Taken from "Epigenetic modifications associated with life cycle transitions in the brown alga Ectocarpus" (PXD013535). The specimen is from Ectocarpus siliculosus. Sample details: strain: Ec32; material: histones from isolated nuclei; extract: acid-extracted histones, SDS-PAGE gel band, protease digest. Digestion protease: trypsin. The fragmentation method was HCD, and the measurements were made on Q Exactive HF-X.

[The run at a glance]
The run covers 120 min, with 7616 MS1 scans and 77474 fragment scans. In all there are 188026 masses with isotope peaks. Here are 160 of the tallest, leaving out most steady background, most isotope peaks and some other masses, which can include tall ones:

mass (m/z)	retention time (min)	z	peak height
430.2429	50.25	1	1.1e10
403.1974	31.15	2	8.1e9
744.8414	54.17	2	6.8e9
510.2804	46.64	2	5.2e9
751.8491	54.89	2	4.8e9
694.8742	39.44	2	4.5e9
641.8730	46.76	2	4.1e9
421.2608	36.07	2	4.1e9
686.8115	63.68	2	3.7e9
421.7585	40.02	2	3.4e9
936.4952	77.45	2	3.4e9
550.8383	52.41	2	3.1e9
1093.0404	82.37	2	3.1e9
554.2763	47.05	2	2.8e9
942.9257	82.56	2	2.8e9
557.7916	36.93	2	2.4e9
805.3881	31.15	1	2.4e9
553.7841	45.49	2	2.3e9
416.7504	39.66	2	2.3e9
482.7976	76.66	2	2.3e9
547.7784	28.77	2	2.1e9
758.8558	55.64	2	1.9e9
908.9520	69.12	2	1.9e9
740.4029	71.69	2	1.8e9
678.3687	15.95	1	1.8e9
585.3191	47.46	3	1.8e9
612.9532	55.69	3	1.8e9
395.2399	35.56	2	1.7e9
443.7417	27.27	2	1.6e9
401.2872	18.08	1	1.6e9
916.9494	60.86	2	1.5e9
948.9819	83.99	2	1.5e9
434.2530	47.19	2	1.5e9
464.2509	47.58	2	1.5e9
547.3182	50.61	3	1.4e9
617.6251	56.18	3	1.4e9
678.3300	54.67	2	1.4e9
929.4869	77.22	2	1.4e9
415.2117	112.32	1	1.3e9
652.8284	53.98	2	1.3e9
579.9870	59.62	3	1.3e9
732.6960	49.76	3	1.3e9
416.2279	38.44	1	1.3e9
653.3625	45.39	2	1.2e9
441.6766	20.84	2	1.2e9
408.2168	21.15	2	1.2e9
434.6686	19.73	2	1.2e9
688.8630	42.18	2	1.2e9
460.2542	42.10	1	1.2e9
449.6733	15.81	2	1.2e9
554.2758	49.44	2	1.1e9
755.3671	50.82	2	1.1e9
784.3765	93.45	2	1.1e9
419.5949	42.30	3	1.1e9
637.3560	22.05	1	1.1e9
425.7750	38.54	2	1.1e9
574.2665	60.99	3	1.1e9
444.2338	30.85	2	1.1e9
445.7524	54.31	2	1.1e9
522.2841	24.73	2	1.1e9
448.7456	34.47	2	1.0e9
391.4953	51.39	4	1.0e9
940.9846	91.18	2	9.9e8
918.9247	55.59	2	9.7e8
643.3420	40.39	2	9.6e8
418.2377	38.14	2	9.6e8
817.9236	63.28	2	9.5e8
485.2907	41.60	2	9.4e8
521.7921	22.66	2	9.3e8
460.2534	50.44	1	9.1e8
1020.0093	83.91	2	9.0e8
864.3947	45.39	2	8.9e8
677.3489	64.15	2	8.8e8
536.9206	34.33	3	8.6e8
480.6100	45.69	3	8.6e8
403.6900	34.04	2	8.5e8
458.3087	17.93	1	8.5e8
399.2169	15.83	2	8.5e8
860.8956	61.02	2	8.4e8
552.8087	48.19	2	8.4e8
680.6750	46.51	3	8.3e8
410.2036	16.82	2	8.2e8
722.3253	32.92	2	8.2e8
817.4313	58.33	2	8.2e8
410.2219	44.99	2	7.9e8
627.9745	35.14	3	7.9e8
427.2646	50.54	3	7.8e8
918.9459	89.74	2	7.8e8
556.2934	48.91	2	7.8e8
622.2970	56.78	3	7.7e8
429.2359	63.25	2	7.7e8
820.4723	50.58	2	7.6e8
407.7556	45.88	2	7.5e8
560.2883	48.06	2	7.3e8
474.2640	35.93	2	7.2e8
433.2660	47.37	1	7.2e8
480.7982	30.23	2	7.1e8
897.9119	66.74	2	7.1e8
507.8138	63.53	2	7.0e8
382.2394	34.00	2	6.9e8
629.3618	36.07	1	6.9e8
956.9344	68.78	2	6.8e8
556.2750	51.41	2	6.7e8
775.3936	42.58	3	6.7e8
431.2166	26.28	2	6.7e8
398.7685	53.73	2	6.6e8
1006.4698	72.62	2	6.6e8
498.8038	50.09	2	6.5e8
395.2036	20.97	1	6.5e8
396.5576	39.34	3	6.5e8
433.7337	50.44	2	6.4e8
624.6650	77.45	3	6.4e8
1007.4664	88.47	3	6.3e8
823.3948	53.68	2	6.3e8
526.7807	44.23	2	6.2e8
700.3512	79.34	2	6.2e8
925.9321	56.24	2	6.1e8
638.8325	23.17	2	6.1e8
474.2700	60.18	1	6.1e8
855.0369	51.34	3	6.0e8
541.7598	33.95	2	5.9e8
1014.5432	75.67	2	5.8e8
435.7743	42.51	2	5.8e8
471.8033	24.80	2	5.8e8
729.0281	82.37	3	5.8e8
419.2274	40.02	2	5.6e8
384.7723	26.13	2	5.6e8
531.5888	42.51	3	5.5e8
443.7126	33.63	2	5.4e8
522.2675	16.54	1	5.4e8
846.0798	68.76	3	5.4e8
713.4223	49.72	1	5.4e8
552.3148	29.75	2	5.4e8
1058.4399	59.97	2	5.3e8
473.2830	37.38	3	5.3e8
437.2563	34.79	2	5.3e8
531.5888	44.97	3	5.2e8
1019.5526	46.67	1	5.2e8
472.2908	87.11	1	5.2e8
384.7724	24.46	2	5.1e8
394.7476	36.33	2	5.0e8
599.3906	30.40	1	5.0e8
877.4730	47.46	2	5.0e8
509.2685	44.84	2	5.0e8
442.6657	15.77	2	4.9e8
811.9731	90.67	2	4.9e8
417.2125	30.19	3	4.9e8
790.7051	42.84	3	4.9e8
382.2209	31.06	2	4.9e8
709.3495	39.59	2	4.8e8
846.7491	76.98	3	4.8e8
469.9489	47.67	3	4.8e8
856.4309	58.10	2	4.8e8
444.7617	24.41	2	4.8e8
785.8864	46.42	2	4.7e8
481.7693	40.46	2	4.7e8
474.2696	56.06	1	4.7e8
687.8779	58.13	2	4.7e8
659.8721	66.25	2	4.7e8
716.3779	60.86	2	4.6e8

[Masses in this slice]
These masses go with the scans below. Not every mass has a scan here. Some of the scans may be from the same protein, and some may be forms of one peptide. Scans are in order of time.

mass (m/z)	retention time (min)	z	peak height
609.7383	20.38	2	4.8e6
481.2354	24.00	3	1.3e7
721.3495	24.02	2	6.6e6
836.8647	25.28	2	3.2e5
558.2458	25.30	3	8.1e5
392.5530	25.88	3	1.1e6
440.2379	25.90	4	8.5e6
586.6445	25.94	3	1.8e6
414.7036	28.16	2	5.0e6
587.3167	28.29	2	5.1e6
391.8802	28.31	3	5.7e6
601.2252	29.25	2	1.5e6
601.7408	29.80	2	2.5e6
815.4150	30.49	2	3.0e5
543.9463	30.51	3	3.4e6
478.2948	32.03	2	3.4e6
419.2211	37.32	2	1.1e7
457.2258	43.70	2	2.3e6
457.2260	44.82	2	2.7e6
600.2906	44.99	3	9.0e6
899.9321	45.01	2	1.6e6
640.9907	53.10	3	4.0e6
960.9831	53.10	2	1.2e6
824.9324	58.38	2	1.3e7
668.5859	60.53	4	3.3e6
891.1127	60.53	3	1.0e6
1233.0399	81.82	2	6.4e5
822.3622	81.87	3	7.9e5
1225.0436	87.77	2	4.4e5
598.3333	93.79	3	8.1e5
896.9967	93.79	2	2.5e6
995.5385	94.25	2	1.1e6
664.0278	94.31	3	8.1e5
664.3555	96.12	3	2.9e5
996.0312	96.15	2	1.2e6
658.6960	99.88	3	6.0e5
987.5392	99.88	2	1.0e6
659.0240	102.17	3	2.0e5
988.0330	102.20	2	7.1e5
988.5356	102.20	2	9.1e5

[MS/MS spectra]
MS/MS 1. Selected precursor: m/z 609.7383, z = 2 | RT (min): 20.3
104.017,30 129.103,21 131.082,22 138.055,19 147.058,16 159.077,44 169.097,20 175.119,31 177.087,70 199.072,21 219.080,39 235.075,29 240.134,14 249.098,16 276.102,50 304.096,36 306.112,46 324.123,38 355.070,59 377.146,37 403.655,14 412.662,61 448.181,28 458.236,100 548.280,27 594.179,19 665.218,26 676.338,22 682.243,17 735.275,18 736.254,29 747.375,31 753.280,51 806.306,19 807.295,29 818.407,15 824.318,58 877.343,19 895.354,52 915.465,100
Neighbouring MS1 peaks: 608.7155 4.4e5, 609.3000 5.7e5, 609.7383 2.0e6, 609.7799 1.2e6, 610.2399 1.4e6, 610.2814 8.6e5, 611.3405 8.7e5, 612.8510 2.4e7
Likeliest peptide: QHDDDAAAAM[Oxidation]SA
Estimated confidence: fairly high, 90%
From: Uncharacterized protein (Esi_0064_0112, D8LRE0)
Fragment ions: y2 = 177.087, y3 = 324.123, b6 = 682.243, b7 = 753.280, b7(2+) = 377.146, b8 = 824.318, b8(2+) = 412.662, b9 = 895.354, b9(2+) = 448.181, y2-H2O = 159.077, y3-H2O = 306.112, b2-NH3 = 249.098, b5-NH3 = 594.179, b6-NH3 = 665.218, b7-H2O = 735.275, b7-NH3 = 736.254, b8-H2O = 806.306, b8-NH3 = 807.295, b8-H2O(2+) = 403.655, b9-H2O = 877.343, int(AM[Oxidation]) = 219.080, int(M[Oxidation]S) = 235.075

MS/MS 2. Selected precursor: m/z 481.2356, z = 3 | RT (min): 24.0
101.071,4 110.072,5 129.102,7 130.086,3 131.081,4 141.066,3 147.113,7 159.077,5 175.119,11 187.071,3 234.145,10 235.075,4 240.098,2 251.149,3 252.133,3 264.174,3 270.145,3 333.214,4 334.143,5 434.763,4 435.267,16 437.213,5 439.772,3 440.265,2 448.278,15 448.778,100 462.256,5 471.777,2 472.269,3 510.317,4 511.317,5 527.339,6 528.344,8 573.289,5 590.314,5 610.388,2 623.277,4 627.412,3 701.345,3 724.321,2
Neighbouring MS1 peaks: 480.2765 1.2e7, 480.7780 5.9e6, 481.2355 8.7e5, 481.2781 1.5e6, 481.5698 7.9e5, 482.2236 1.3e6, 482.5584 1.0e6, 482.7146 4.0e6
Likeliest peptide: ADIHADTQQEVSK
Estimated confidence: high, 99%
From: Uncharacterized protein (Esi_0064_0112, D8LRE0)
Fragment ions: y1 = 147.113, y2 = 234.145, y3 = 333.214, y4 = 462.256, y5 = 590.314, b2 = 187.071, b4 = 437.213, b6 = 623.277, b7 = 724.321, y1-H2O = 129.102, y1-NH3 = 130.086, y5-NH3 = 573.289, y6-NH3 = 701.345, a2 = 159.077, Imm-Q = 101.071, Imm-H = 110.072

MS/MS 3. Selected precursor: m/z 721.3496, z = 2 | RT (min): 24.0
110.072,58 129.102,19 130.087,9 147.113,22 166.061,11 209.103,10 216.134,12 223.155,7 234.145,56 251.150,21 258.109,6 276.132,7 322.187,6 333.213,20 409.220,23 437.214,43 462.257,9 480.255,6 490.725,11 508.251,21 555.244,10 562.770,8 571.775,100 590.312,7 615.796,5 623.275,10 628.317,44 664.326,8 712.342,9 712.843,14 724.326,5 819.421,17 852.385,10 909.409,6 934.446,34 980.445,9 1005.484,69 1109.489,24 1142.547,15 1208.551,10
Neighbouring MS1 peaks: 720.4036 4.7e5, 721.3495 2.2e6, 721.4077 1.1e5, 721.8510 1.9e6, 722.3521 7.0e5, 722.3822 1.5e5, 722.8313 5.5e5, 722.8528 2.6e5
Same neutral mass as scan 2, at another charge and at about the same time. The peaks in common include scan 2's b4, b6, b7, y1, y2, y3, y4 and y5.
Likeliest peptide: ADIHADTQQEVSK
Estimated confidence: high, 99%
From: Uncharacterized protein (Esi_0064_0112, D8LRE0)
Fragment ions: y1 = 147.113, y2 = 234.145, y3 = 333.213, y4 = 462.257, y5 = 590.312, y7 = 819.421, y8 = 934.446, y9 = 1005.484, y10 = 1142.547, y10(2+) = 571.775, y11(2+) = 628.317, b4 = 437.214, b5 = 508.251, b6 = 623.275, b7 = 724.326, b8 = 852.385, b9 = 980.445, b9(2+) = 490.725, b10 = 1109.489, b10(2+) = 555.244, b11 = 1208.551, y1-H2O = 129.102, y1-NH3 = 130.087, y2-H2O = 216.134, y10-H2O(2+) = 562.770, a4 = 409.220, a5 = 480.255, prec-H2O(2+) = 712.342, prec-NH3(2+) = 712.843, int(HA) = 209.103, int(IH-CO) = 223.155, int(IH) = 251.150, int(QE) = 258.109, int(IHA) = 322.187, Imm-H = 110.072

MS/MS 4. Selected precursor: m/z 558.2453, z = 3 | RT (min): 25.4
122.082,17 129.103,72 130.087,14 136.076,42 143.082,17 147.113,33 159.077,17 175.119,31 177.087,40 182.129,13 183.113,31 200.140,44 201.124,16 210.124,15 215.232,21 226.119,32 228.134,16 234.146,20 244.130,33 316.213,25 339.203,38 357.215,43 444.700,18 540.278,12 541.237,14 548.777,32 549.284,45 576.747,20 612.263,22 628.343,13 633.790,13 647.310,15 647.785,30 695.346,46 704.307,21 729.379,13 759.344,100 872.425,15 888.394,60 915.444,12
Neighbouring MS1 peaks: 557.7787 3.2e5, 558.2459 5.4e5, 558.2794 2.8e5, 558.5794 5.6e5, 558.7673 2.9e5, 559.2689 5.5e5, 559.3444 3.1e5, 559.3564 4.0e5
Likeliest peptide: AAAEKQHDDDAAAAMSA
Estimated confidence: fairly high, 90%
From: Uncharacterized protein (Esi_0064_0112, D8LRE0)
Fragment ions: y2 = 177.087, b2 = 143.082, b10(2+) = 541.237, b11(2+) = 576.747, b12(2+) = 612.263, b13(2+) = 647.785, y2-H2O = 159.077

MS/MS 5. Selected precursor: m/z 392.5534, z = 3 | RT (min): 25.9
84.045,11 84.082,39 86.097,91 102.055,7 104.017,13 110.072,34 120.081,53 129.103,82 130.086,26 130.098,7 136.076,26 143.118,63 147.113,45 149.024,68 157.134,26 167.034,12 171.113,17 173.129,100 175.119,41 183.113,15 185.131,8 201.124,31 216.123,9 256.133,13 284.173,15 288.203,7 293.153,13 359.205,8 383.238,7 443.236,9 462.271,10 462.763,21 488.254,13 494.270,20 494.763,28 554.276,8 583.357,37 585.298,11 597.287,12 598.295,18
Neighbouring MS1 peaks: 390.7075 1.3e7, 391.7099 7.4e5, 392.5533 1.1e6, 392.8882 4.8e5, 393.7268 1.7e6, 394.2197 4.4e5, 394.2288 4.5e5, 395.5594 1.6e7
Likeliest peptide: AVQM[Oxidation]IKDNLK
Estimated confidence: low, 60%
From: Elongation factor G, mitochondrial (PEFG, D8LFY4), if the peptide is right
Fragment ions: y1 = 147.113, b2 = 171.113, y1-H2O = 129.103, y1-NH3 = 130.086, y8-H2O(2+) = 494.270, y8-NH3(2+) = 494.763, a2 = 143.118, int(VQM[Oxidation]I) = 488.254, Imm-Q-NH3 = 84.045, Imm-K-NH3 = 84.082, Imm-L/I = 86.097

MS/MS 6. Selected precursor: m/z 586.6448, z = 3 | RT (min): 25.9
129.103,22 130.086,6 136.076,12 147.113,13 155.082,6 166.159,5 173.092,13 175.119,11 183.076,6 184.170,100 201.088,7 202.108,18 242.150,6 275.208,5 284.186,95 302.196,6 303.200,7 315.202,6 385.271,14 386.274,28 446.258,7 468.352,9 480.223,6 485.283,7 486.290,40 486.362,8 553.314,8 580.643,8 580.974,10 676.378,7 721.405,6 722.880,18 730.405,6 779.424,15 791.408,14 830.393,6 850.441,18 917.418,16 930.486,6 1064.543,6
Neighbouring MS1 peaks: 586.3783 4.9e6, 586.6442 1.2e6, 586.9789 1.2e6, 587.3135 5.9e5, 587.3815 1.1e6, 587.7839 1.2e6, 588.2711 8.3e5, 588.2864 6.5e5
Likeliest peptide: EAITRPAEVDYTHKK
Estimated confidence: fairly high, 90%
From: Elongation factor G, mitochondrial (PEFG, D8LFY4)
Fragment ions: y1 = 147.113, y2 = 275.208, y5 = 676.378, y6 = 791.408, y12(2+) = 722.880, y13(2+) = 779.424, b2 = 201.088, y1-H2O = 129.103, y1-NH3 = 130.086, b2-H2O = 183.076, b5-H2O = 553.314, b7-H2O = 721.405, b8-H2O = 850.441, b10-H2O = 1064.543, a2 = 173.092, prec-H2O(3+) = 580.643, prec-NH3(3+) = 580.974, Imm-Y = 136.076

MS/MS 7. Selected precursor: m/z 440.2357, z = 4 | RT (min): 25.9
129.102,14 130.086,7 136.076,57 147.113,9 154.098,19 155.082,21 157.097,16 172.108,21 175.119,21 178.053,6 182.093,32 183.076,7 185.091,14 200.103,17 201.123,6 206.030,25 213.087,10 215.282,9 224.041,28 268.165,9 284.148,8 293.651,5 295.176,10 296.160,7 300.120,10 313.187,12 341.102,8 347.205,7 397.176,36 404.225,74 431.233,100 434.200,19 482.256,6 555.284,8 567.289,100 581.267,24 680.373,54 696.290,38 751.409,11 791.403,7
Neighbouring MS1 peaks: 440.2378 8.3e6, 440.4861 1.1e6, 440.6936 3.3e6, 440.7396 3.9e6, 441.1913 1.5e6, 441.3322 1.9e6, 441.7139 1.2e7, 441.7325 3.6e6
Likeliest peptide: EAITRPAEVDYTHKK
Estimated confidence: low, 60%
From: Elongation factor G, mitochondrial (PEFG, D8LFY4), if the peptide is right
Fragment ions: y1 = 147.113, y6 = 791.403, y12(3+) = 482.256, y1-H2O = 129.102, y1-NH3 = 130.086, b2-H2O = 183.076, b3-H2O = 296.160, Imm-Y = 136.076
Likely also present: SPDFSGDR (2+, m/z 440.69): y1 = 175.119, b2 = 185.091, b3 = 300.120, y4 = 434.200, y5 = 581.267, y6 = 696.290

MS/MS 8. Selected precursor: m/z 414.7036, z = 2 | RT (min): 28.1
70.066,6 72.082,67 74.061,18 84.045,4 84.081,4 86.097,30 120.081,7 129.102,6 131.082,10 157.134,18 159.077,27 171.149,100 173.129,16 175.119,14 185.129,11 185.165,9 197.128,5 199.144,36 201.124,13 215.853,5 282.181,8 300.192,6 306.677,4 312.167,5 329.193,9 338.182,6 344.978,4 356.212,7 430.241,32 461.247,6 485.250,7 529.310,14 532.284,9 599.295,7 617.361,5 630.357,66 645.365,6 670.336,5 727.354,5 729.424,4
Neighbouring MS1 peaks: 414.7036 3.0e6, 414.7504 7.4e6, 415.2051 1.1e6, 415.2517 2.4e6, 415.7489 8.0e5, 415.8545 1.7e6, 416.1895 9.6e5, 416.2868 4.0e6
Likeliest peptide: TGANFYR
Estimated confidence: high, 99%
From: Elongation factor G, mitochondrial (PEFG, D8LFY4)
Fragment ions: y1 = 175.119, y2 = 338.182, y3 = 485.250, y4 = 599.295, y5 = 670.336, y6 = 727.354, b2 = 159.077, a1 = 74.061, a2 = 131.082, Imm-F = 120.081

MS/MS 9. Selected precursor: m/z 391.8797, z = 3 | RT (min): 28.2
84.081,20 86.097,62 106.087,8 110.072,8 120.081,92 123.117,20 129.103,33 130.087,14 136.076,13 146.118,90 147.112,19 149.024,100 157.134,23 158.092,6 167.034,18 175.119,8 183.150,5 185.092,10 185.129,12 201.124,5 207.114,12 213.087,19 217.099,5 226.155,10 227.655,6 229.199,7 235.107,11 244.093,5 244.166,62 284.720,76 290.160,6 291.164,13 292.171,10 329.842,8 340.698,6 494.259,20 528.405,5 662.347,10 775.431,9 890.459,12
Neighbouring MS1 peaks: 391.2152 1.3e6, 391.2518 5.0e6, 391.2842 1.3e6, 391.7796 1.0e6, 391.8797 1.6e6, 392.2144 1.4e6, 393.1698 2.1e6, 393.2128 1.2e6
Likeliest peptide: FDQSKNPIPK
Estimated confidence: fairly high, 90%
From: Uncharacterized protein (Esi_0064_0112, D8LRE0)
Fragment ions: y1 = 147.112, y2 = 244.166, y4(2+) = 227.655, y1-H2O = 129.103, y1-NH3 = 130.087, y2-H2O = 226.155, a2 = 235.107, Imm-K-NH3 = 84.081, Imm-L/I = 86.097, Imm-F = 120.081

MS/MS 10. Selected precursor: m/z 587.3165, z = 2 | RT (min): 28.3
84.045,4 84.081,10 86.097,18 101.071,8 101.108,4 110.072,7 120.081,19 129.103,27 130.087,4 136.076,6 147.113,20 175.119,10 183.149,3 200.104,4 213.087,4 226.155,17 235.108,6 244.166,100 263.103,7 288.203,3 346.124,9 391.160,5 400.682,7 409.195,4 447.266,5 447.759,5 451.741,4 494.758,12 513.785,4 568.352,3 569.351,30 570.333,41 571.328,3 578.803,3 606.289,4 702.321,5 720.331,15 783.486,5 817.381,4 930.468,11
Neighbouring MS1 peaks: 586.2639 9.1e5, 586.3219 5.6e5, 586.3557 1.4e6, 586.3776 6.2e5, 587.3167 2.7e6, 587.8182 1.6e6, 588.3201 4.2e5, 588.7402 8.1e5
Likeliest peptide: FDQSKNPIPK
Estimated confidence: high, 99%
From: Uncharacterized protein (Esi_0064_0112, D8LRE0)
Fragment ions: y1 = 147.113, y2 = 244.166, y5 = 568.352, y9(2+) = 513.785, b2 = 263.103, b3 = 391.160, b5 = 606.289, b6 = 720.331, b7 = 817.381, b7(2+) = 409.195, b8 = 930.468, y1-H2O = 129.103, y1-NH3 = 130.087, y2-H2O = 226.155, y8-H2O(2+) = 447.266, y8-NH3(2+) = 447.759, b6-H2O = 702.321, b7-NH3(2+) = 400.682, a2 = 235.108, prec-NH3(2+) = 578.803, Imm-Q-NH3 = 84.045, Imm-K-NH3 = 84.081, Imm-L/I = 86.097, Imm-Q = 101.071, Imm-K = 101.108, Imm-F = 120.081

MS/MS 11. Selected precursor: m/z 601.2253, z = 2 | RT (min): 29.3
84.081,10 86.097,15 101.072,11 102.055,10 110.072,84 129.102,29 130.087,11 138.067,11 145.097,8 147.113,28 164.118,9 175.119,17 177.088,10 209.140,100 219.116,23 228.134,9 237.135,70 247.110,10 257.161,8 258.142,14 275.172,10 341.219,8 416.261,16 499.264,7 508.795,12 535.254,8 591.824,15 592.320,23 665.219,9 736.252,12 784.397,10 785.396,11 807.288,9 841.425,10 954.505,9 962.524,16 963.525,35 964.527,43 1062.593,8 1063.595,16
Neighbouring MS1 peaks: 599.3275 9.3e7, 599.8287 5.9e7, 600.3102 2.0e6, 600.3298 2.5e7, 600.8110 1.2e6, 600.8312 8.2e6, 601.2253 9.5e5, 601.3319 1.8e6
Relative to scan 1, the neutral mass is about 17.03 Da lighter. Shared peaks include that scan's y2. Shifted by that mass: that scan's b6 to 665.219, b7 to 736.252, b8 to 807.288.
Likeliest peptide: [Gln->pyro-Glu]-QHDDDAAAAM[Oxidation]SA
Estimated confidence: fairly high, 90%
From: Uncharacterized protein (Esi_0064_0112, D8LRE0)
Fragment ions: y2 = 177.088, b6 = 665.219, b7 = 736.252, b8 = 807.288, Imm-Q = 101.072, Imm-H = 110.072

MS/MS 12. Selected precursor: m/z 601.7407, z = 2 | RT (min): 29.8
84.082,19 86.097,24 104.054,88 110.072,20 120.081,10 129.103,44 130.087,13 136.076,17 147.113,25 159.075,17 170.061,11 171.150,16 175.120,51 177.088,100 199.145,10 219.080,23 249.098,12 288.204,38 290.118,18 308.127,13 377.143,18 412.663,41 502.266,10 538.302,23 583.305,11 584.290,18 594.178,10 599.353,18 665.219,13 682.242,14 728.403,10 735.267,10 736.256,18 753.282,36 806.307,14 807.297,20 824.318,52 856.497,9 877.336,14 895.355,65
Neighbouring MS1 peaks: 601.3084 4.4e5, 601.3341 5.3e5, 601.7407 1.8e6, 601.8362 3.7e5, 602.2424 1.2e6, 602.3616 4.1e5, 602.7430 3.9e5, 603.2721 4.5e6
Relative to scan 1, the neutral mass is about 16.00 Da lighter. Shared peaks include scan 1's b6, b7, b7(2+), b8, b8(2+), b9 and y2. Moved by the same mass: scan 1's y3 to 308.127.
Likeliest peptide: QHDDDAAAAMSA
Estimated confidence: fairly high, 90%
From: Uncharacterized protein (Esi_0064_0112, D8LRE0)
Fragment ions: y2 = 177.088, y3 = 308.127, b6 = 682.242, b7 = 753.282, b7(2+) = 377.143, b8 = 824.318, b8(2+) = 412.663, b9 = 895.355, y2-H2O = 159.075, y3-H2O = 290.118, b2-NH3 = 249.098, b5-NH3 = 594.178, b6-NH3 = 665.219, b7-H2O = 735.267, b7-NH3 = 736.256, b8-H2O = 806.307, b8-NH3 = 807.297, b9-H2O = 877.336, int(MS) = 219.080, Imm-M = 104.054, Imm-H = 110.072

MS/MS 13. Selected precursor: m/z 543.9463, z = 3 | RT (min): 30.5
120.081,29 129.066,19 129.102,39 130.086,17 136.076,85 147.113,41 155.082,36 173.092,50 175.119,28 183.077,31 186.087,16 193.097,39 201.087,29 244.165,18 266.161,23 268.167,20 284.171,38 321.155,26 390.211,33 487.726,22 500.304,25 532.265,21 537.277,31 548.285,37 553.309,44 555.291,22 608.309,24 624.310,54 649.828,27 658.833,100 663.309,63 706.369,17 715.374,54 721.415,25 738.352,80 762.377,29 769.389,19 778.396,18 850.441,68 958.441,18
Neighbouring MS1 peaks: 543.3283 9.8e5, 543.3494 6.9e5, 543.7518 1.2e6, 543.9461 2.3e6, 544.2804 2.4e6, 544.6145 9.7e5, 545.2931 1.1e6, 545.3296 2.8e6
Against scan 6, the neutral mass is about 128.10 Da lighter. The peaks in common include scan 6's b2 and y1. Shifted by that mass, divided by the ion's charge: that scan's y5 to 548.285 (y4 here), y6 to 663.309 (y5 here), y12(2+) to 658.833 (y11(2+) here), y13(2+) to 715.374 (y12(2+) here).
Likeliest peptide: EAITRPAEVDYTHK
Estimated confidence: high, 99%
From: Elongation factor G, mitochondrial (PEFG, D8LFY4)
Fragment ions: y1 = 147.113, y2 = 284.171, y4 = 548.285, y5 = 663.309, y6 = 762.377, y10(2+) = 608.309, y11(2+) = 658.833, y12(2+) = 715.374, b2 = 201.087, y1-H2O = 129.102, y1-NH3 = 130.086, y2-H2O = 266.161, y11-H2O(2+) = 649.828, y12-H2O(2+) = 706.369, b2-H2O = 183.077, b5-H2O = 553.309, b8-H2O = 850.441, a2 = 173.092, Imm-Y = 136.076
Likely also present: GAGYNSFSGAR (2+, m/z 543.75): b2 = 129.066, y1 = 175.119, b3 = 186.087, y4 = 390.211, y5 = 537.277, y6 = 624.310, y7 = 738.352, y9 = 958.441

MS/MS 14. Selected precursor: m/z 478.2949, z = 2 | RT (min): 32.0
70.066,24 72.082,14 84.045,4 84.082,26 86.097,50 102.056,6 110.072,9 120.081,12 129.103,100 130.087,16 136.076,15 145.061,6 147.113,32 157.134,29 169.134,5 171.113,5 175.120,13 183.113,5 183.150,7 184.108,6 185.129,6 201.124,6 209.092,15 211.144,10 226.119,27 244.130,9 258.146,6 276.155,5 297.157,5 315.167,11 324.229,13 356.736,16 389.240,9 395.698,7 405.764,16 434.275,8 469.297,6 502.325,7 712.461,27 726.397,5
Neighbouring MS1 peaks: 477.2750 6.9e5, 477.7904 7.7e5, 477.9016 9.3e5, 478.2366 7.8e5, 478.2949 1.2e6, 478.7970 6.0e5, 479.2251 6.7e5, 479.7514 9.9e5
Likeliest peptide: DKPIILEK
Estimated confidence: high, 99%
From: Elongation factor G, mitochondrial (PEFG, D8LFY4)
Fragment ions: y1 = 147.113, y2 = 276.155, y3 = 389.240, y4 = 502.325, y6 = 712.461, y6(2+) = 356.736, b2 = 244.130, y1-H2O = 129.103, y1-NH3 = 130.087, y2-H2O = 258.146, b2-H2O = 226.119, int(PII) = 324.229, Imm-P = 70.066, Imm-E-H2O = 84.045, Imm-K-NH3 = 84.082, Imm-L/I = 86.097, Imm-E = 102.056

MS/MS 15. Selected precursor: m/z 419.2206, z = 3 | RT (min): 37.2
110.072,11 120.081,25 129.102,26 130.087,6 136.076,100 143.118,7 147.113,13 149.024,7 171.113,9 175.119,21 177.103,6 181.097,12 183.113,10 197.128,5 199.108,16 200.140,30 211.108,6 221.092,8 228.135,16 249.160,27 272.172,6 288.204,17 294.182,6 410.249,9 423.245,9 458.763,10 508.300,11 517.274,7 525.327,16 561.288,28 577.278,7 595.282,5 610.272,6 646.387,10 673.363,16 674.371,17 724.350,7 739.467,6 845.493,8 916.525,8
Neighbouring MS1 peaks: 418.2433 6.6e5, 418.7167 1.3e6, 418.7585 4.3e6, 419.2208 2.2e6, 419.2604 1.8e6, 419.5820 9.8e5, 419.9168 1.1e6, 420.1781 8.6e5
Likeliest peptide: NIGIM[Oxidation]AHIDAGK
Estimated confidence: low, 55%
From: Elongation factor G, mitochondrial (PEFG, D8LFY4), if the peptide is right
Fragment ions: y1 = 147.113, b2 = 228.135, y1-H2O = 129.102, y1-NH3 = 130.087, b2-NH3 = 211.108, a2 = 200.140, Imm-H = 110.072

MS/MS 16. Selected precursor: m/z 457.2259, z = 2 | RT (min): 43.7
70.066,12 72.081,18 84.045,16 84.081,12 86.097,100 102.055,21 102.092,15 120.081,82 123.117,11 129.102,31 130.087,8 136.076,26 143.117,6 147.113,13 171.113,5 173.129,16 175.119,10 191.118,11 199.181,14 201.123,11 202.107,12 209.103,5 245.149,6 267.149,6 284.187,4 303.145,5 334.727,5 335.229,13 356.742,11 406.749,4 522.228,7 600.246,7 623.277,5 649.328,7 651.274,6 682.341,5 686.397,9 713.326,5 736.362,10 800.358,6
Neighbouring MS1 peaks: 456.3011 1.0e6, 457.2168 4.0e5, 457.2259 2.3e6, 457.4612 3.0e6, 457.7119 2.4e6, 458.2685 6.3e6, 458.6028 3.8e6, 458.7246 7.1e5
Likeliest peptide: ISLDM[Oxidation]YR
Estimated confidence: medium, 75%
From: Elongation factor G, mitochondrial (PEFG, D8LFY4), if the peptide is right
Fragment ions: y1 = 175.119, y4 = 600.246, y5 = 713.326, y6 = 800.358, b2 = 201.123, y5-CH4SO = 649.328, y6-CH4SO = 736.362, a2 = 173.129, Imm-L/I = 86.097, Imm-Y = 136.076

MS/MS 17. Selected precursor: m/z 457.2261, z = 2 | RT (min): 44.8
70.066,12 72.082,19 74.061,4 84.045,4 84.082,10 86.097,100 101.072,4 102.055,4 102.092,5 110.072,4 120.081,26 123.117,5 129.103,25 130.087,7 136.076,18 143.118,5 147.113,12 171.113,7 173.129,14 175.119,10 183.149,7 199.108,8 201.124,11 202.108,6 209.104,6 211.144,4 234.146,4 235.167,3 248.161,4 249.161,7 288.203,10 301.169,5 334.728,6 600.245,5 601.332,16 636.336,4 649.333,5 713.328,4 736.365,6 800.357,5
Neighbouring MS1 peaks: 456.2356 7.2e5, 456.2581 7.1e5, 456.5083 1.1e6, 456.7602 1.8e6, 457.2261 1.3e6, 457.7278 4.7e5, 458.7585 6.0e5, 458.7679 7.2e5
Likeliest peptide: ISLDM[Oxidation]YR
Estimated confidence: medium, 70%
From: Elongation factor G, mitochondrial (PEFG, D8LFY4), if the peptide is right
Fragment ions: y1 = 175.119, y4 = 600.245, y5 = 713.328, y6 = 800.357, b2 = 201.124, y5-CH4SO = 649.333, y6-CH4SO = 736.365, a2 = 173.129, Imm-L/I = 86.097, Imm-Y = 136.076

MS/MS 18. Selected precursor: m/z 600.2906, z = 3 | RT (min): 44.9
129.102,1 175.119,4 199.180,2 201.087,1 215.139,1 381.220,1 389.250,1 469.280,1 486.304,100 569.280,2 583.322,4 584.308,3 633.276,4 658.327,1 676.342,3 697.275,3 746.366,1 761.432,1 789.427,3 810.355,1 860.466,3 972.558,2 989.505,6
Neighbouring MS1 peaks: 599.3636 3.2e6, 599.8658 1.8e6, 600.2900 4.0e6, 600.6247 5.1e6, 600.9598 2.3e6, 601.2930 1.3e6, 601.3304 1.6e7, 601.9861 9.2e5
Likeliest peptide: SFRPSTLAEINM[Oxidation]M[Oxidation]NR
Estimated confidence: fairly high, 90%
From: Uncharacterized protein (Esi_0064_0112, D8LRE0)
Fragment ions: y1 = 175.119, y5 = 697.275, y6 = 810.355, b6 = 676.342, b7 = 789.427, b8 = 860.466, b9 = 989.505, y5-CH4SO = 633.276, y6-CH4SO = 746.366, b6-H2O = 658.327, a7 = 761.432

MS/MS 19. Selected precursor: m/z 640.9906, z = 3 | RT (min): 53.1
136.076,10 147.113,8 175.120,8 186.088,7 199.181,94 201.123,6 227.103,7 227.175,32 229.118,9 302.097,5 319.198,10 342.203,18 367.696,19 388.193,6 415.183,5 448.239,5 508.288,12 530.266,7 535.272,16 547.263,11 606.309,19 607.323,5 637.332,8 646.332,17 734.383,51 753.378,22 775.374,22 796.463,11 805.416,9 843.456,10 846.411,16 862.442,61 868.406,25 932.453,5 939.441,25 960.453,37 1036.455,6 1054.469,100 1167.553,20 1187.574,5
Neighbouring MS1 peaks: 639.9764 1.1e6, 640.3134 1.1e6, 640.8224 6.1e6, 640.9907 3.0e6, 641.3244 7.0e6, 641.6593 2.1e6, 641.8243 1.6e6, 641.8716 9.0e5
Likeliest peptide: REFNVEANVGAPEVAYR
Estimated confidence: high, 99%
From: Elongation factor G, mitochondrial (PEFG, D8LFY4)
Fragment ions: y1 = 175.120, y4 = 508.288, y5 = 637.332, y6 = 734.383, y6(2+) = 367.696, y7 = 805.416, y8 = 862.442, b4 = 547.263, b5 = 646.332, b6 = 775.374, b6(2+) = 388.193, b7 = 846.411, b8 = 960.453, b9(2+) = 530.266, b11 = 1187.574, a8 = 932.453, Imm-Y = 136.076

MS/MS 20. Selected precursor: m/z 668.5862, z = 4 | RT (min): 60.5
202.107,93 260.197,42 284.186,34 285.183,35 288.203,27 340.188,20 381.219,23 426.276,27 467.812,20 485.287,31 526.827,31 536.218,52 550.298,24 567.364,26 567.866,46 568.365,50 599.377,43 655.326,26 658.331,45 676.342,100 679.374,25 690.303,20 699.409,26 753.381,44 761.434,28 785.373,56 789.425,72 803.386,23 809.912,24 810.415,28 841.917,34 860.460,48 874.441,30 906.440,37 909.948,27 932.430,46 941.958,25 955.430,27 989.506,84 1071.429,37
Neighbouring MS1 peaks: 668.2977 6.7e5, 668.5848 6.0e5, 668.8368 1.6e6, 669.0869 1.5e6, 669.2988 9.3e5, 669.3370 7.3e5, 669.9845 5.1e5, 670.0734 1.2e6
Compared with scan 18, this peptide measures about 872.47 Da heavier. Recurring here: scan 18's b6, b7, b8 and b9.
Likeliest peptide: SFRPSTLAEINM[Oxidation]M[Oxidation]NRYEPLELK
Estimated confidence: fairly high, 90%
From: Uncharacterized protein (Esi_0064_0112, D8LRE0)
Fragment ions: y2 = 260.197, y5 = 599.377, y12(2+) = 785.373, y13(2+) = 841.917, y14(2+) = 906.440, y15(2+) = 941.958, b6 = 676.342, b7 = 789.425, b8 = 860.460, b9 = 989.506, y13-CH4SO(2+) = 809.912, y14-CH4SO(2+) = 874.441, b6-H2O = 658.331, a7 = 761.434, int(EPL) = 340.188, y13-CH4SO(2+) isotope = 810.415

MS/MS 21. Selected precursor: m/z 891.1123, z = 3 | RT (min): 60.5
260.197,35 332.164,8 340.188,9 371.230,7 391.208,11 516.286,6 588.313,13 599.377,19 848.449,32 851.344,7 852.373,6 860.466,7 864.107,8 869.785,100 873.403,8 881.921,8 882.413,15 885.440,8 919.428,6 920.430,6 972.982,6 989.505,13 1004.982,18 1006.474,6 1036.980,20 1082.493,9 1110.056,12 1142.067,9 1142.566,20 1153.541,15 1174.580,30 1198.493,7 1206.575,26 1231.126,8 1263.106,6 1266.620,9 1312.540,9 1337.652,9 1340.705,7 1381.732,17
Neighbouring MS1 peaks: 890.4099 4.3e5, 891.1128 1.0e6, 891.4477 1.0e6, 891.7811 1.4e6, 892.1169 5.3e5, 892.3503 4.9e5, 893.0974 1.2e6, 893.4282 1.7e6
Same neutral mass as scan 20, at another charge and at about the same time. Shared peaks include that scan's b8, b9, y2 and y5.
Likeliest peptide: SFRPSTLAEINM[Oxidation]M[Oxidation]NRYEPLELK
Estimated confidence: fairly high, 90%
From: Uncharacterized protein (Esi_0064_0112, D8LRE0)
Fragment ions: y2 = 260.197, y5 = 599.377, b3 = 391.208, b8 = 860.466, b9 = 989.505, b17(2+) = 1036.980, b20(2+) = 1206.575, b21(2+) = 1263.106, y3-H2O = 371.230, b15-H2O(2+) = 881.921, b15-NH3(2+) = 882.413, prec-CH4SO(3+) = 869.785, prec-NH3(3+) = 885.440, int(EPL) = 340.188

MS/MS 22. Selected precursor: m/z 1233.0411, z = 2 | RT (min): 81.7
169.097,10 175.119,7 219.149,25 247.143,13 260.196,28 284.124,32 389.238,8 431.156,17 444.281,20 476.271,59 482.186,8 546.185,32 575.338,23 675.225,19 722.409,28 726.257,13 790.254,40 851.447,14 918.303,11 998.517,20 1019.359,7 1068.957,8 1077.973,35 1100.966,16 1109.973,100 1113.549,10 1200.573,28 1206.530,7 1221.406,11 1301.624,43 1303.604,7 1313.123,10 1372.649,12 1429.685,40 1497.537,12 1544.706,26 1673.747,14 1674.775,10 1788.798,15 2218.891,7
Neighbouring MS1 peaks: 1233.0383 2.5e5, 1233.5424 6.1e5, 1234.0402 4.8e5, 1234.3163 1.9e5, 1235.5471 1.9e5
Likeliest peptide: FVPADM[Oxidation]DEDGATSDFEFVSEIK
Estimated confidence: high, 99%
From: Elongation factor G, mitochondrial (PEFG, D8LFY4)
Fragment ions: y2 = 260.196, y3 = 389.238, y4 = 476.271, y5 = 575.338, y6 = 722.409, y7 = 851.447, y8 = 998.517, y9 = 1113.549, y10 = 1200.573, y11 = 1301.624, y12 = 1372.649, y13 = 1429.685, y14 = 1544.706, y15 = 1673.747, y20(2+) = 1109.973, b2 = 247.143, y20-CH4SO(2+) = 1077.973, y20-H2O(2+) = 1100.966, a2 = 219.149, int(PA) = 169.097, int(PAD) = 284.124, int(PADM[Oxidation]) = 431.156, int(PADM[Oxidation]D) = 546.185, int(PADM[Oxidation]DE) = 675.225

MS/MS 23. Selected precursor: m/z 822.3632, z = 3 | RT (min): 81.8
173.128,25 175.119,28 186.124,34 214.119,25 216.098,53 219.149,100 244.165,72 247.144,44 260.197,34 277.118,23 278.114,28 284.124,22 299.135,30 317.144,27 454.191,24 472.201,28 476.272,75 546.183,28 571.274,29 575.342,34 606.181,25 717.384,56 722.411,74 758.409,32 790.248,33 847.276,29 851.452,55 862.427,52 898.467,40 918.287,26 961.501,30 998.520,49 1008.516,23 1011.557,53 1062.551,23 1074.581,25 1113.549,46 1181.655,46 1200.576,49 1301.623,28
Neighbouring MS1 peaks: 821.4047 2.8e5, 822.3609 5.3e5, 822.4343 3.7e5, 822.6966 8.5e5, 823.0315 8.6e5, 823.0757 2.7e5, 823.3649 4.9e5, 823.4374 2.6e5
The same neutral mass as scan 22, at another charge and at about the same time. Shared peaks include that scan's y4, y5, y6, y7, y8, y9, y10 and y11.
Likeliest peptide: FVPADM[Oxidation]DEDGATSDFEFVSEIK
Estimated confidence: fairly high, 90%
From: Elongation factor G, mitochondrial (PEFG, D8LFY4)
Fragment ions: y2 = 260.197, y4 = 476.272, y5 = 575.342, y6 = 722.411, y7 = 851.452, y8 = 998.520, y9 = 1113.549, y10 = 1200.576, y11 = 1301.623, b2 = 247.144, a2 = 219.149, int(PAD) = 284.124, int(GATS) = 317.144, int(PADM[Oxidation]D) = 546.183

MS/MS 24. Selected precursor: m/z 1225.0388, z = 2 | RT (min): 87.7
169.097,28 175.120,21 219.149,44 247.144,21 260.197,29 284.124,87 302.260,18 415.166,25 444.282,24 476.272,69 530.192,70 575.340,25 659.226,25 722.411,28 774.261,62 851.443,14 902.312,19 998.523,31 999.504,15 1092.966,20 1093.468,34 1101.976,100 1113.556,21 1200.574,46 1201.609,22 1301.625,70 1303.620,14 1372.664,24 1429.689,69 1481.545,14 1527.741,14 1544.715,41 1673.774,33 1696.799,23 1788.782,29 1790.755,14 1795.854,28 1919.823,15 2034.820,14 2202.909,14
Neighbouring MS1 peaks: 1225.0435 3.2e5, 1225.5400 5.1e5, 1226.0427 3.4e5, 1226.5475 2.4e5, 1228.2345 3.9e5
Against scan 22, this peptide measures about 16.00 Da lighter. Recurring here: scan 22's y8, y9, y10, y11, y12, y13, y14 and y15. Shifted by that mass, divided by the ion's charge: that scan's y20(2+) to 1101.976.
Likeliest peptide: FVPADMDEDGATSDFEFVSEIK
Estimated confidence: high, 99%
From: Elongation factor G, mitochondrial (PEFG, D8LFY4)
Fragment ions: y2 = 260.197, y4 = 476.272, y5 = 575.340, y6 = 722.411, y7 = 851.443, y8 = 998.523, y9 = 1113.556, y10 = 1200.574, y11 = 1301.625, y12 = 1372.664, y13 = 1429.689, y14 = 1544.715, y15 = 1673.774, y16 = 1788.782, y17 = 1919.823, y20(2+) = 1101.976, b2 = 247.144, y20-H2O(2+) = 1092.966, y20-NH3(2+) = 1093.468, a2 = 219.149, int(PA) = 169.097, int(PAD) = 284.124, int(PADM) = 415.166, int(PADMD) = 530.192

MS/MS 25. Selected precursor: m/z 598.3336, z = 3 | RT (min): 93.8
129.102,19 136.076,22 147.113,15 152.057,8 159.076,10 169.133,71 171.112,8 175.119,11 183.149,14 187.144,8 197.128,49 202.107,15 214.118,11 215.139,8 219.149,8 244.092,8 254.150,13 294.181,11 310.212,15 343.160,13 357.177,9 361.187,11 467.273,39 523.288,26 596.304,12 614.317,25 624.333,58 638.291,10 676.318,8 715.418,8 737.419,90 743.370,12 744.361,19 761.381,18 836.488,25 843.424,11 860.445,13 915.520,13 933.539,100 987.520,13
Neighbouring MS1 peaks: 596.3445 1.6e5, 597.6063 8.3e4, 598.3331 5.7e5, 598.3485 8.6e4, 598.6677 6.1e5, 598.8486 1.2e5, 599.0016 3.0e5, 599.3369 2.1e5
Likeliest peptide: GTLENVFVPVLTGTAFK
Estimated confidence: high, 99%
From: Elongation factor G, mitochondrial (PEFG, D8LFY4)
Fragment ions: y1 = 147.113, y2 = 294.181, y5 = 523.288, y6 = 624.333, y7 = 737.419, y8 = 836.488, y9 = 933.539, y9(2+) = 467.273, b2 = 159.076, b6 = 614.317, b7 = 761.381, b8 = 860.445, y1-H2O = 129.102, y9-H2O = 915.520, b3-H2O = 254.150, b6-H2O = 596.304, b7-H2O = 743.370, b7-NH3 = 744.361, b8-NH3 = 843.424, int(VP-CO) = 169.133, int(TL-CO) = 187.144, int(VP) = 197.128, int(NV) = 214.118, int(TL) = 215.139, int(EN) = 244.092, int(PVL) = 310.212, int(ENV) = 343.160, int(LEN) = 357.177, int(NVF) = 361.187

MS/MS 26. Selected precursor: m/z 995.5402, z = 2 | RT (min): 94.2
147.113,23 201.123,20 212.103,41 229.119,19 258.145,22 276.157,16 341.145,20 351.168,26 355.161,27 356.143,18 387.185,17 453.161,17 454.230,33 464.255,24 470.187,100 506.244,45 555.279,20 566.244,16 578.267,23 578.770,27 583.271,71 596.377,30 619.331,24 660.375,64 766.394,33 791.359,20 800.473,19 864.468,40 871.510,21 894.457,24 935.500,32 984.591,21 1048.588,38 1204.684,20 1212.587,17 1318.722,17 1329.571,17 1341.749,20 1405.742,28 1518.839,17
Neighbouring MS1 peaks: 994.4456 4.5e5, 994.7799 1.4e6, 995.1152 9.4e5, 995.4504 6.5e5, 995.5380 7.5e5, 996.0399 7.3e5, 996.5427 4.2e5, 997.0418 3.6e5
Likeliest peptide: GVESVLSNGVLAGFPVLGM[Oxidation]K
Estimated confidence: high, 99%
From: Elongation factor G, mitochondrial (PEFG, D8LFY4)
Fragment ions: y1 = 147.113, y3 = 351.168, y4 = 464.255, y6 = 660.375, y8 = 864.468, y9 = 935.500, y10 = 1048.588, y12 = 1204.684, y13 = 1318.722, y14 = 1405.742, y15 = 1518.839, y6-CH4SO = 596.377, y8-CH4SO = 800.473, y9-CH4SO = 871.510, y10-CH4SO = 984.591, y14-CH4SO = 1341.749, b4-H2O = 355.161, b5-H2O = 454.230, a3 = 258.145

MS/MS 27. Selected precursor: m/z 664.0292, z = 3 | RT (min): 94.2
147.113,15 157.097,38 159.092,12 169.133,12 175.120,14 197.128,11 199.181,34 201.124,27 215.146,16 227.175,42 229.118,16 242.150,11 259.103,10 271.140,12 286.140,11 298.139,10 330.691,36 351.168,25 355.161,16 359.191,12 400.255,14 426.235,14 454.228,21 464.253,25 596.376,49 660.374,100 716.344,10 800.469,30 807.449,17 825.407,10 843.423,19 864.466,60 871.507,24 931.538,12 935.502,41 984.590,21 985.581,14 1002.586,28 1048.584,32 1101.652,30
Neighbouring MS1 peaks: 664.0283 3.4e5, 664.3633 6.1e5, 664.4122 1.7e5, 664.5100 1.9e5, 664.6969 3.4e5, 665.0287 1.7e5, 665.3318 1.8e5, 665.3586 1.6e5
Same neutral mass as scan 26, at another charge and at about the same time. Recurring here: scan 26's y1, y3, y4, y6, y8, y9 and y10.
Likeliest peptide: GVESVLSNGVLAGFPVLGM[Oxidation]K
Estimated confidence: high, 99%
From: Elongation factor G, mitochondrial (PEFG, D8LFY4)
Fragment ions: y1 = 147.113, y3 = 351.168, y4 = 464.253, y6 = 660.374, y6(2+) = 330.691, y7 = 807.449, y8 = 864.466, y9 = 935.502, y10 = 1048.584, b2 = 157.097, b3 = 286.140, b9 = 843.423, y4-CH4SO = 400.255, y6-CH4SO = 596.376, y8-CH4SO = 800.469, y9-CH4SO = 871.507, y10-CH4SO = 984.590, b4-H2O = 355.161, b5-H2O = 454.228, b9-H2O = 825.407, int(PV-CO) = 169.133, int(PV) = 197.128, int(LS) = 201.124, int(VE) = 229.118, int(LAG) = 242.150, int(SNG) = 259.103, int(NGV) = 271.140

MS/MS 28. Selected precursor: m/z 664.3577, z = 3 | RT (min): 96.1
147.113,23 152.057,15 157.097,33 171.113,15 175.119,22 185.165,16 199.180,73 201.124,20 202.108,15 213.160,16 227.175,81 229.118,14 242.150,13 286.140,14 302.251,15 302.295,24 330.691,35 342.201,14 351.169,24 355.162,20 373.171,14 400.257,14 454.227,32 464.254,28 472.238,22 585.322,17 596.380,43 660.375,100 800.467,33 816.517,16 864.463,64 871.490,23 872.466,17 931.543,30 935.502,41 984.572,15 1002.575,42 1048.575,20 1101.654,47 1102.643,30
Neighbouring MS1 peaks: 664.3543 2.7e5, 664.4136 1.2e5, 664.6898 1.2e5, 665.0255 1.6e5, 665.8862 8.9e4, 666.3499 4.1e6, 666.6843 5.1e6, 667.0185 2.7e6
Against scan 26, this peptide measures about 0.99 Da heavier. Shared peaks include scan 26's y1, y3, y4, y6, y8, y9 and y10.
Likeliest peptide: GVESVLSN[Deamidated]GVLAGFPVLGM[Oxidation]K
Estimated confidence: fairly high, 90%
From: Elongation factor G, mitochondrial (PEFG, D8LFY4)
Fragment ions: y1 = 147.113, y3 = 351.169, y4 = 464.254, y6 = 660.375, y6(2+) = 330.691, y8 = 864.463, y9 = 935.502, y10 = 1048.575, b2 = 157.097, b3 = 286.140, b4 = 373.171, b5 = 472.238, b6 = 585.322, y4-CH4SO = 400.257, y6-CH4SO = 596.380, y8-CH4SO = 800.467, b4-H2O = 355.162, b5-H2O = 454.227, int(LG) = 171.113, int(VL-CO) = 185.165, int(LS) = 201.124, int(VL) = 213.160, int(VE) = 229.118, int(LAG) = 242.150

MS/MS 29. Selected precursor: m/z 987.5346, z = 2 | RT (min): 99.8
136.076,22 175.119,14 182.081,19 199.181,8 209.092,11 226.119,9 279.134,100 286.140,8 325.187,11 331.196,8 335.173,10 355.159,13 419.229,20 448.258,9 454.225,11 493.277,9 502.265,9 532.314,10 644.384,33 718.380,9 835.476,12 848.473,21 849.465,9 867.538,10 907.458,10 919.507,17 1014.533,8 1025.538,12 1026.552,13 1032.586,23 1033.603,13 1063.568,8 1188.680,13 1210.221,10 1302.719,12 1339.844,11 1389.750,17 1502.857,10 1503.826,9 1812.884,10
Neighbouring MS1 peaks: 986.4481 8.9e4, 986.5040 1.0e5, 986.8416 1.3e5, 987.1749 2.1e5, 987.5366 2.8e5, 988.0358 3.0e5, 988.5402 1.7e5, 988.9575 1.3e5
Compared with scan 27, this peptide measures about 16.01 Da lighter. The peaks in common include that scan's b3. Shifted by that mass: that scan's y8 to 848.473, y9 to 919.507, y10 to 1032.586.
Likeliest peptide: GVESVLSNGVLAGFPVLGMK
Estimated confidence: fairly high, 90%
From: Elongation factor G, mitochondrial (PEFG, D8LFY4)
Fragment ions: y3 = 335.173, y4 = 448.258, y6 = 644.384, y8 = 848.473, y9 = 919.507, y10 = 1032.586, y12 = 1188.680, y13 = 1302.719, y14 = 1389.750, y15 = 1502.857, b3 = 286.140, b4-H2O = 355.159, b5-H2O = 454.225

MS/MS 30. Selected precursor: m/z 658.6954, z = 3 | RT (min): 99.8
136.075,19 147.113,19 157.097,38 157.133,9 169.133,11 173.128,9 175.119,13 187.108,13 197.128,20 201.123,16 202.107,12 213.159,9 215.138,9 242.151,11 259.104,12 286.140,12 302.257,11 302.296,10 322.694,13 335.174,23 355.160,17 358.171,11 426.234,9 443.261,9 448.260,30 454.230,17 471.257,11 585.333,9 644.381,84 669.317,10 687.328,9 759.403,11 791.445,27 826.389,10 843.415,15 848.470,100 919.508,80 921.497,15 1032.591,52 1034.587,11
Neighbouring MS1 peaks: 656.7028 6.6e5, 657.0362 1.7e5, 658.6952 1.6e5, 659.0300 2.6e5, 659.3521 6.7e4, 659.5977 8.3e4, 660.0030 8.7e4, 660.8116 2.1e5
The same neutral mass as scan 29, at another charge and at about the same time. Recurring here: scan 29's b3, y3, y4, y6, y8, y9 and y10.
Likeliest peptide: GVESVLSNGVLAGFPVLGMK
Estimated confidence: high, 99%
From: Elongation factor G, mitochondrial (PEFG, D8LFY4)
Fragment ions: y1 = 147.113, y3 = 335.174, y4 = 448.260, y6 = 644.381, y6(2+) = 322.694, y7 = 791.445, y8 = 848.470, y9 = 919.508, y10 = 1032.591, b2 = 157.097, b3 = 286.140, b9 = 843.415, b4-H2O = 355.160, b5-H2O = 454.230, b9-NH3 = 826.389, int(PV-CO) = 169.133, int(LS-CO) = 173.128, int(SV) = 187.108, int(PV) = 197.128, int(LS) = 201.123, int(VL) = 213.159, int(LAG) = 242.151, int(SNG) = 259.104, int(SNGV) = 358.171

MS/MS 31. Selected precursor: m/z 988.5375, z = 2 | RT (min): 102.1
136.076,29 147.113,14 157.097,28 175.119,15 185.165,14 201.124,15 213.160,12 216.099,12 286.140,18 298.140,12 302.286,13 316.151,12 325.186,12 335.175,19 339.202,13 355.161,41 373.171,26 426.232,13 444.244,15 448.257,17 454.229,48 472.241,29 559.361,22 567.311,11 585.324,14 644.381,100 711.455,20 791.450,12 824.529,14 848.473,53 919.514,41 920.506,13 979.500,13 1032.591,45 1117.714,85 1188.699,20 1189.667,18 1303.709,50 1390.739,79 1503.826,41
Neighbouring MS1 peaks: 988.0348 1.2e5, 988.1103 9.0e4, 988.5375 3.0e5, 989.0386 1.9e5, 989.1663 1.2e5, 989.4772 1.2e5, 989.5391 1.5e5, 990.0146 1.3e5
Likeliest peptide: GVESVLSN[Deamidated]GVLAGFPVLGMK with an M+1 precursor
Estimated confidence: fairly high, 90%
From: Elongation factor G, mitochondrial (PEFG, D8LFY4)
Fragment ions: y1 = 147.113, y3 = 335.175, y4 = 448.257, y6 = 644.381, y7 = 791.450, y8 = 848.473, y9 = 919.514, y10 = 1032.591, y13 = 1303.709, y14 = 1390.739, y15 = 1503.826, b2 = 157.097, b3 = 286.140, b4 = 373.171, b5 = 472.241, b6 = 585.324, b4-H2O = 355.161, b5-H2O = 454.229, b6-H2O = 567.311, a5 = 444.244, int(VL-CO) = 185.165, int(LS) = 201.124, int(VL) = 213.160, int(VES-H2O) = 298.140, int(VES) = 316.151

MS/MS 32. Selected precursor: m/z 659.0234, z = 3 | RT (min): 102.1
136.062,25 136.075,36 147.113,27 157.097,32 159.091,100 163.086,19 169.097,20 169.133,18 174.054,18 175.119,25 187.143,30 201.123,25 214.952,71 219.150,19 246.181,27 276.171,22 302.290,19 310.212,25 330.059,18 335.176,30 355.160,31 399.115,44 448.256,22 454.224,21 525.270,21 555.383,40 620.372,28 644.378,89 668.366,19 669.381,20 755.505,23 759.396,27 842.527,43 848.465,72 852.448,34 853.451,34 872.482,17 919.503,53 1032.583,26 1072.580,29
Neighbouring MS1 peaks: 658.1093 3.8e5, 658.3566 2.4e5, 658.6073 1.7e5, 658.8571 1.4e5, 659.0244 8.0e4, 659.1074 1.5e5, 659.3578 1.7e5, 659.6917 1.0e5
Relative to scan 30, this peptide measures about 0.98 Da heavier. Shared peaks include scan 30's b2, y1, y3, y4, y6, y8, y9 and y10.
Likeliest peptide: GVESVLSN[Deamidated]GVLAGFPVLGMK
Estimated confidence: fairly high, 90%
From: Elongation factor G, mitochondrial (PEFG, D8LFY4)
Fragment ions: y1 = 147.113, y3 = 335.176, y4 = 448.256, y6 = 644.378, y8 = 848.465, y9 = 919.503, y10 = 1032.583, b2 = 157.097, b4-H2O = 355.160, b5-H2O = 454.224, int(PVL) = 310.212

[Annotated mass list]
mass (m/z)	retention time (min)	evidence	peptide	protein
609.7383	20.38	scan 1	QHDDDAAAAM[Oxidation]SA	Uncharacterized protein (D8LRE0)
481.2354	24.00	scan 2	ADIHADTQQEVSK	Uncharacterized protein (D8LRE0)
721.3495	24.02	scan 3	ADIHADTQQEVSK	Uncharacterized protein (D8LRE0)
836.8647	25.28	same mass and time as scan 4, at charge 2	AAAEKQHDDDAAAAMSA	Uncharacterized protein (D8LRE0)
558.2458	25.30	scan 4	AAAEKQHDDDAAAAMSA	Uncharacterized protein (D8LRE0)
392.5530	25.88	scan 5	AVQM[Oxidation]IKDNLK (uncertain)	PEFG, if the peptide is right
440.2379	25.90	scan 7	EAITRPAEVDYTHKK (uncertain)	PEFG, if the peptide is right
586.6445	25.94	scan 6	EAITRPAEVDYTHKK	PEFG
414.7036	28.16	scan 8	TGANFYR	PEFG
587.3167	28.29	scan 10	FDQSKNPIPK	Uncharacterized protein (D8LRE0)
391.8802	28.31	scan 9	FDQSKNPIPK	Uncharacterized protein (D8LRE0)
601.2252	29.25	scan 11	[Gln->pyro-Glu]-QHDDDAAAAM[Oxidation]SA	Uncharacterized protein (D8LRE0)
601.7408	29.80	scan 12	QHDDDAAAAMSA	Uncharacterized protein (D8LRE0)
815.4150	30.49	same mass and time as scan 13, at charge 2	EAITRPAEVDYTHK	PEFG
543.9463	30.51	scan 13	EAITRPAEVDYTHK	PEFG
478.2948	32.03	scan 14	DKPIILEK	PEFG
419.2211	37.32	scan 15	NIGIM[Oxidation]AHIDAGK (uncertain)	PEFG, if the peptide is right
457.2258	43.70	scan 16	ISLDM[Oxidation]YR (uncertain)	PEFG, if the peptide is right
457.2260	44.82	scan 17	ISLDM[Oxidation]YR (uncertain)	PEFG, if the peptide is right
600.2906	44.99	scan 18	SFRPSTLAEINM[Oxidation]M[Oxidation]NR	Uncharacterized protein (D8LRE0)
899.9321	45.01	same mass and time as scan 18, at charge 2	SFRPSTLAEINM[Oxidation]M[Oxidation]NR	Uncharacterized protein (D8LRE0)
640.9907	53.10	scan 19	REFNVEANVGAPEVAYR	PEFG
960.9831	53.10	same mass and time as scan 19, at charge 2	REFNVEANVGAPEVAYR	PEFG
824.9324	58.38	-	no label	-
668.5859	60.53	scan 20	SFRPSTLAEINM[Oxidation]M[Oxidation]NRYEPLELK	Uncharacterized protein (D8LRE0)
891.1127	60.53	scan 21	SFRPSTLAEINM[Oxidation]M[Oxidation]NRYEPLELK	Uncharacterized protein (D8LRE0)
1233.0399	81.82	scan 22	FVPADM[Oxidation]DEDGATSDFEFVSEIK	PEFG
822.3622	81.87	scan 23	FVPADM[Oxidation]DEDGATSDFEFVSEIK	PEFG
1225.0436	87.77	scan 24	FVPADMDEDGATSDFEFVSEIK	PEFG
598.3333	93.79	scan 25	GTLENVFVPVLTGTAFK	PEFG
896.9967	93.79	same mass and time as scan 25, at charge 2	GTLENVFVPVLTGTAFK	PEFG
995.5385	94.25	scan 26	GVESVLSNGVLAGFPVLGM[Oxidation]K	PEFG
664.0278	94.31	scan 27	GVESVLSNGVLAGFPVLGM[Oxidation]K	PEFG
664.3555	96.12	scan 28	GVESVLSN[Deamidated]GVLAGFPVLGM[Oxidation]K	PEFG
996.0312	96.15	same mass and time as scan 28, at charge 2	GVESVLSN[Deamidated]GVLAGFPVLGM[Oxidation]K	PEFG
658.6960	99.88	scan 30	GVESVLSNGVLAGFPVLGMK	PEFG
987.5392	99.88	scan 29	GVESVLSNGVLAGFPVLGMK	PEFG
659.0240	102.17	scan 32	GVESVLSN[Deamidated]GVLAGFPVLGMK	PEFG
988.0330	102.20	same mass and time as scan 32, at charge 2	GVESVLSN[Deamidated]GVLAGFPVLGMK	PEFG
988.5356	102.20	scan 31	GVESVLSN[Deamidated]GVLAGFPVLGMK with an M+1 precursor	PEFG

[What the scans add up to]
- Scans 1, 2, 3, 4, 9, 10, 11, 12, 18, 20 and 21: 6 peptides of Uncharacterized protein (Esi_0064_0112, D8LRE0). These scans cover residues 17-39, 51-72 and 155-171 of its 171 residues.
- Scans 6, 8, 13, 14, 19, 22, 23, 24, 25, 26, 27, 28, 29, 30, 31 and 32: 8 peptides of Elongation factor G, mitochondrial (PEFG, D8LFY4). These scans cover residues 207-213, 321-337, 466-473, 540-571, 586-607 and 622-641 of its 778 residues. Scans 5, 7, 15, 16 and 17 may belong here too.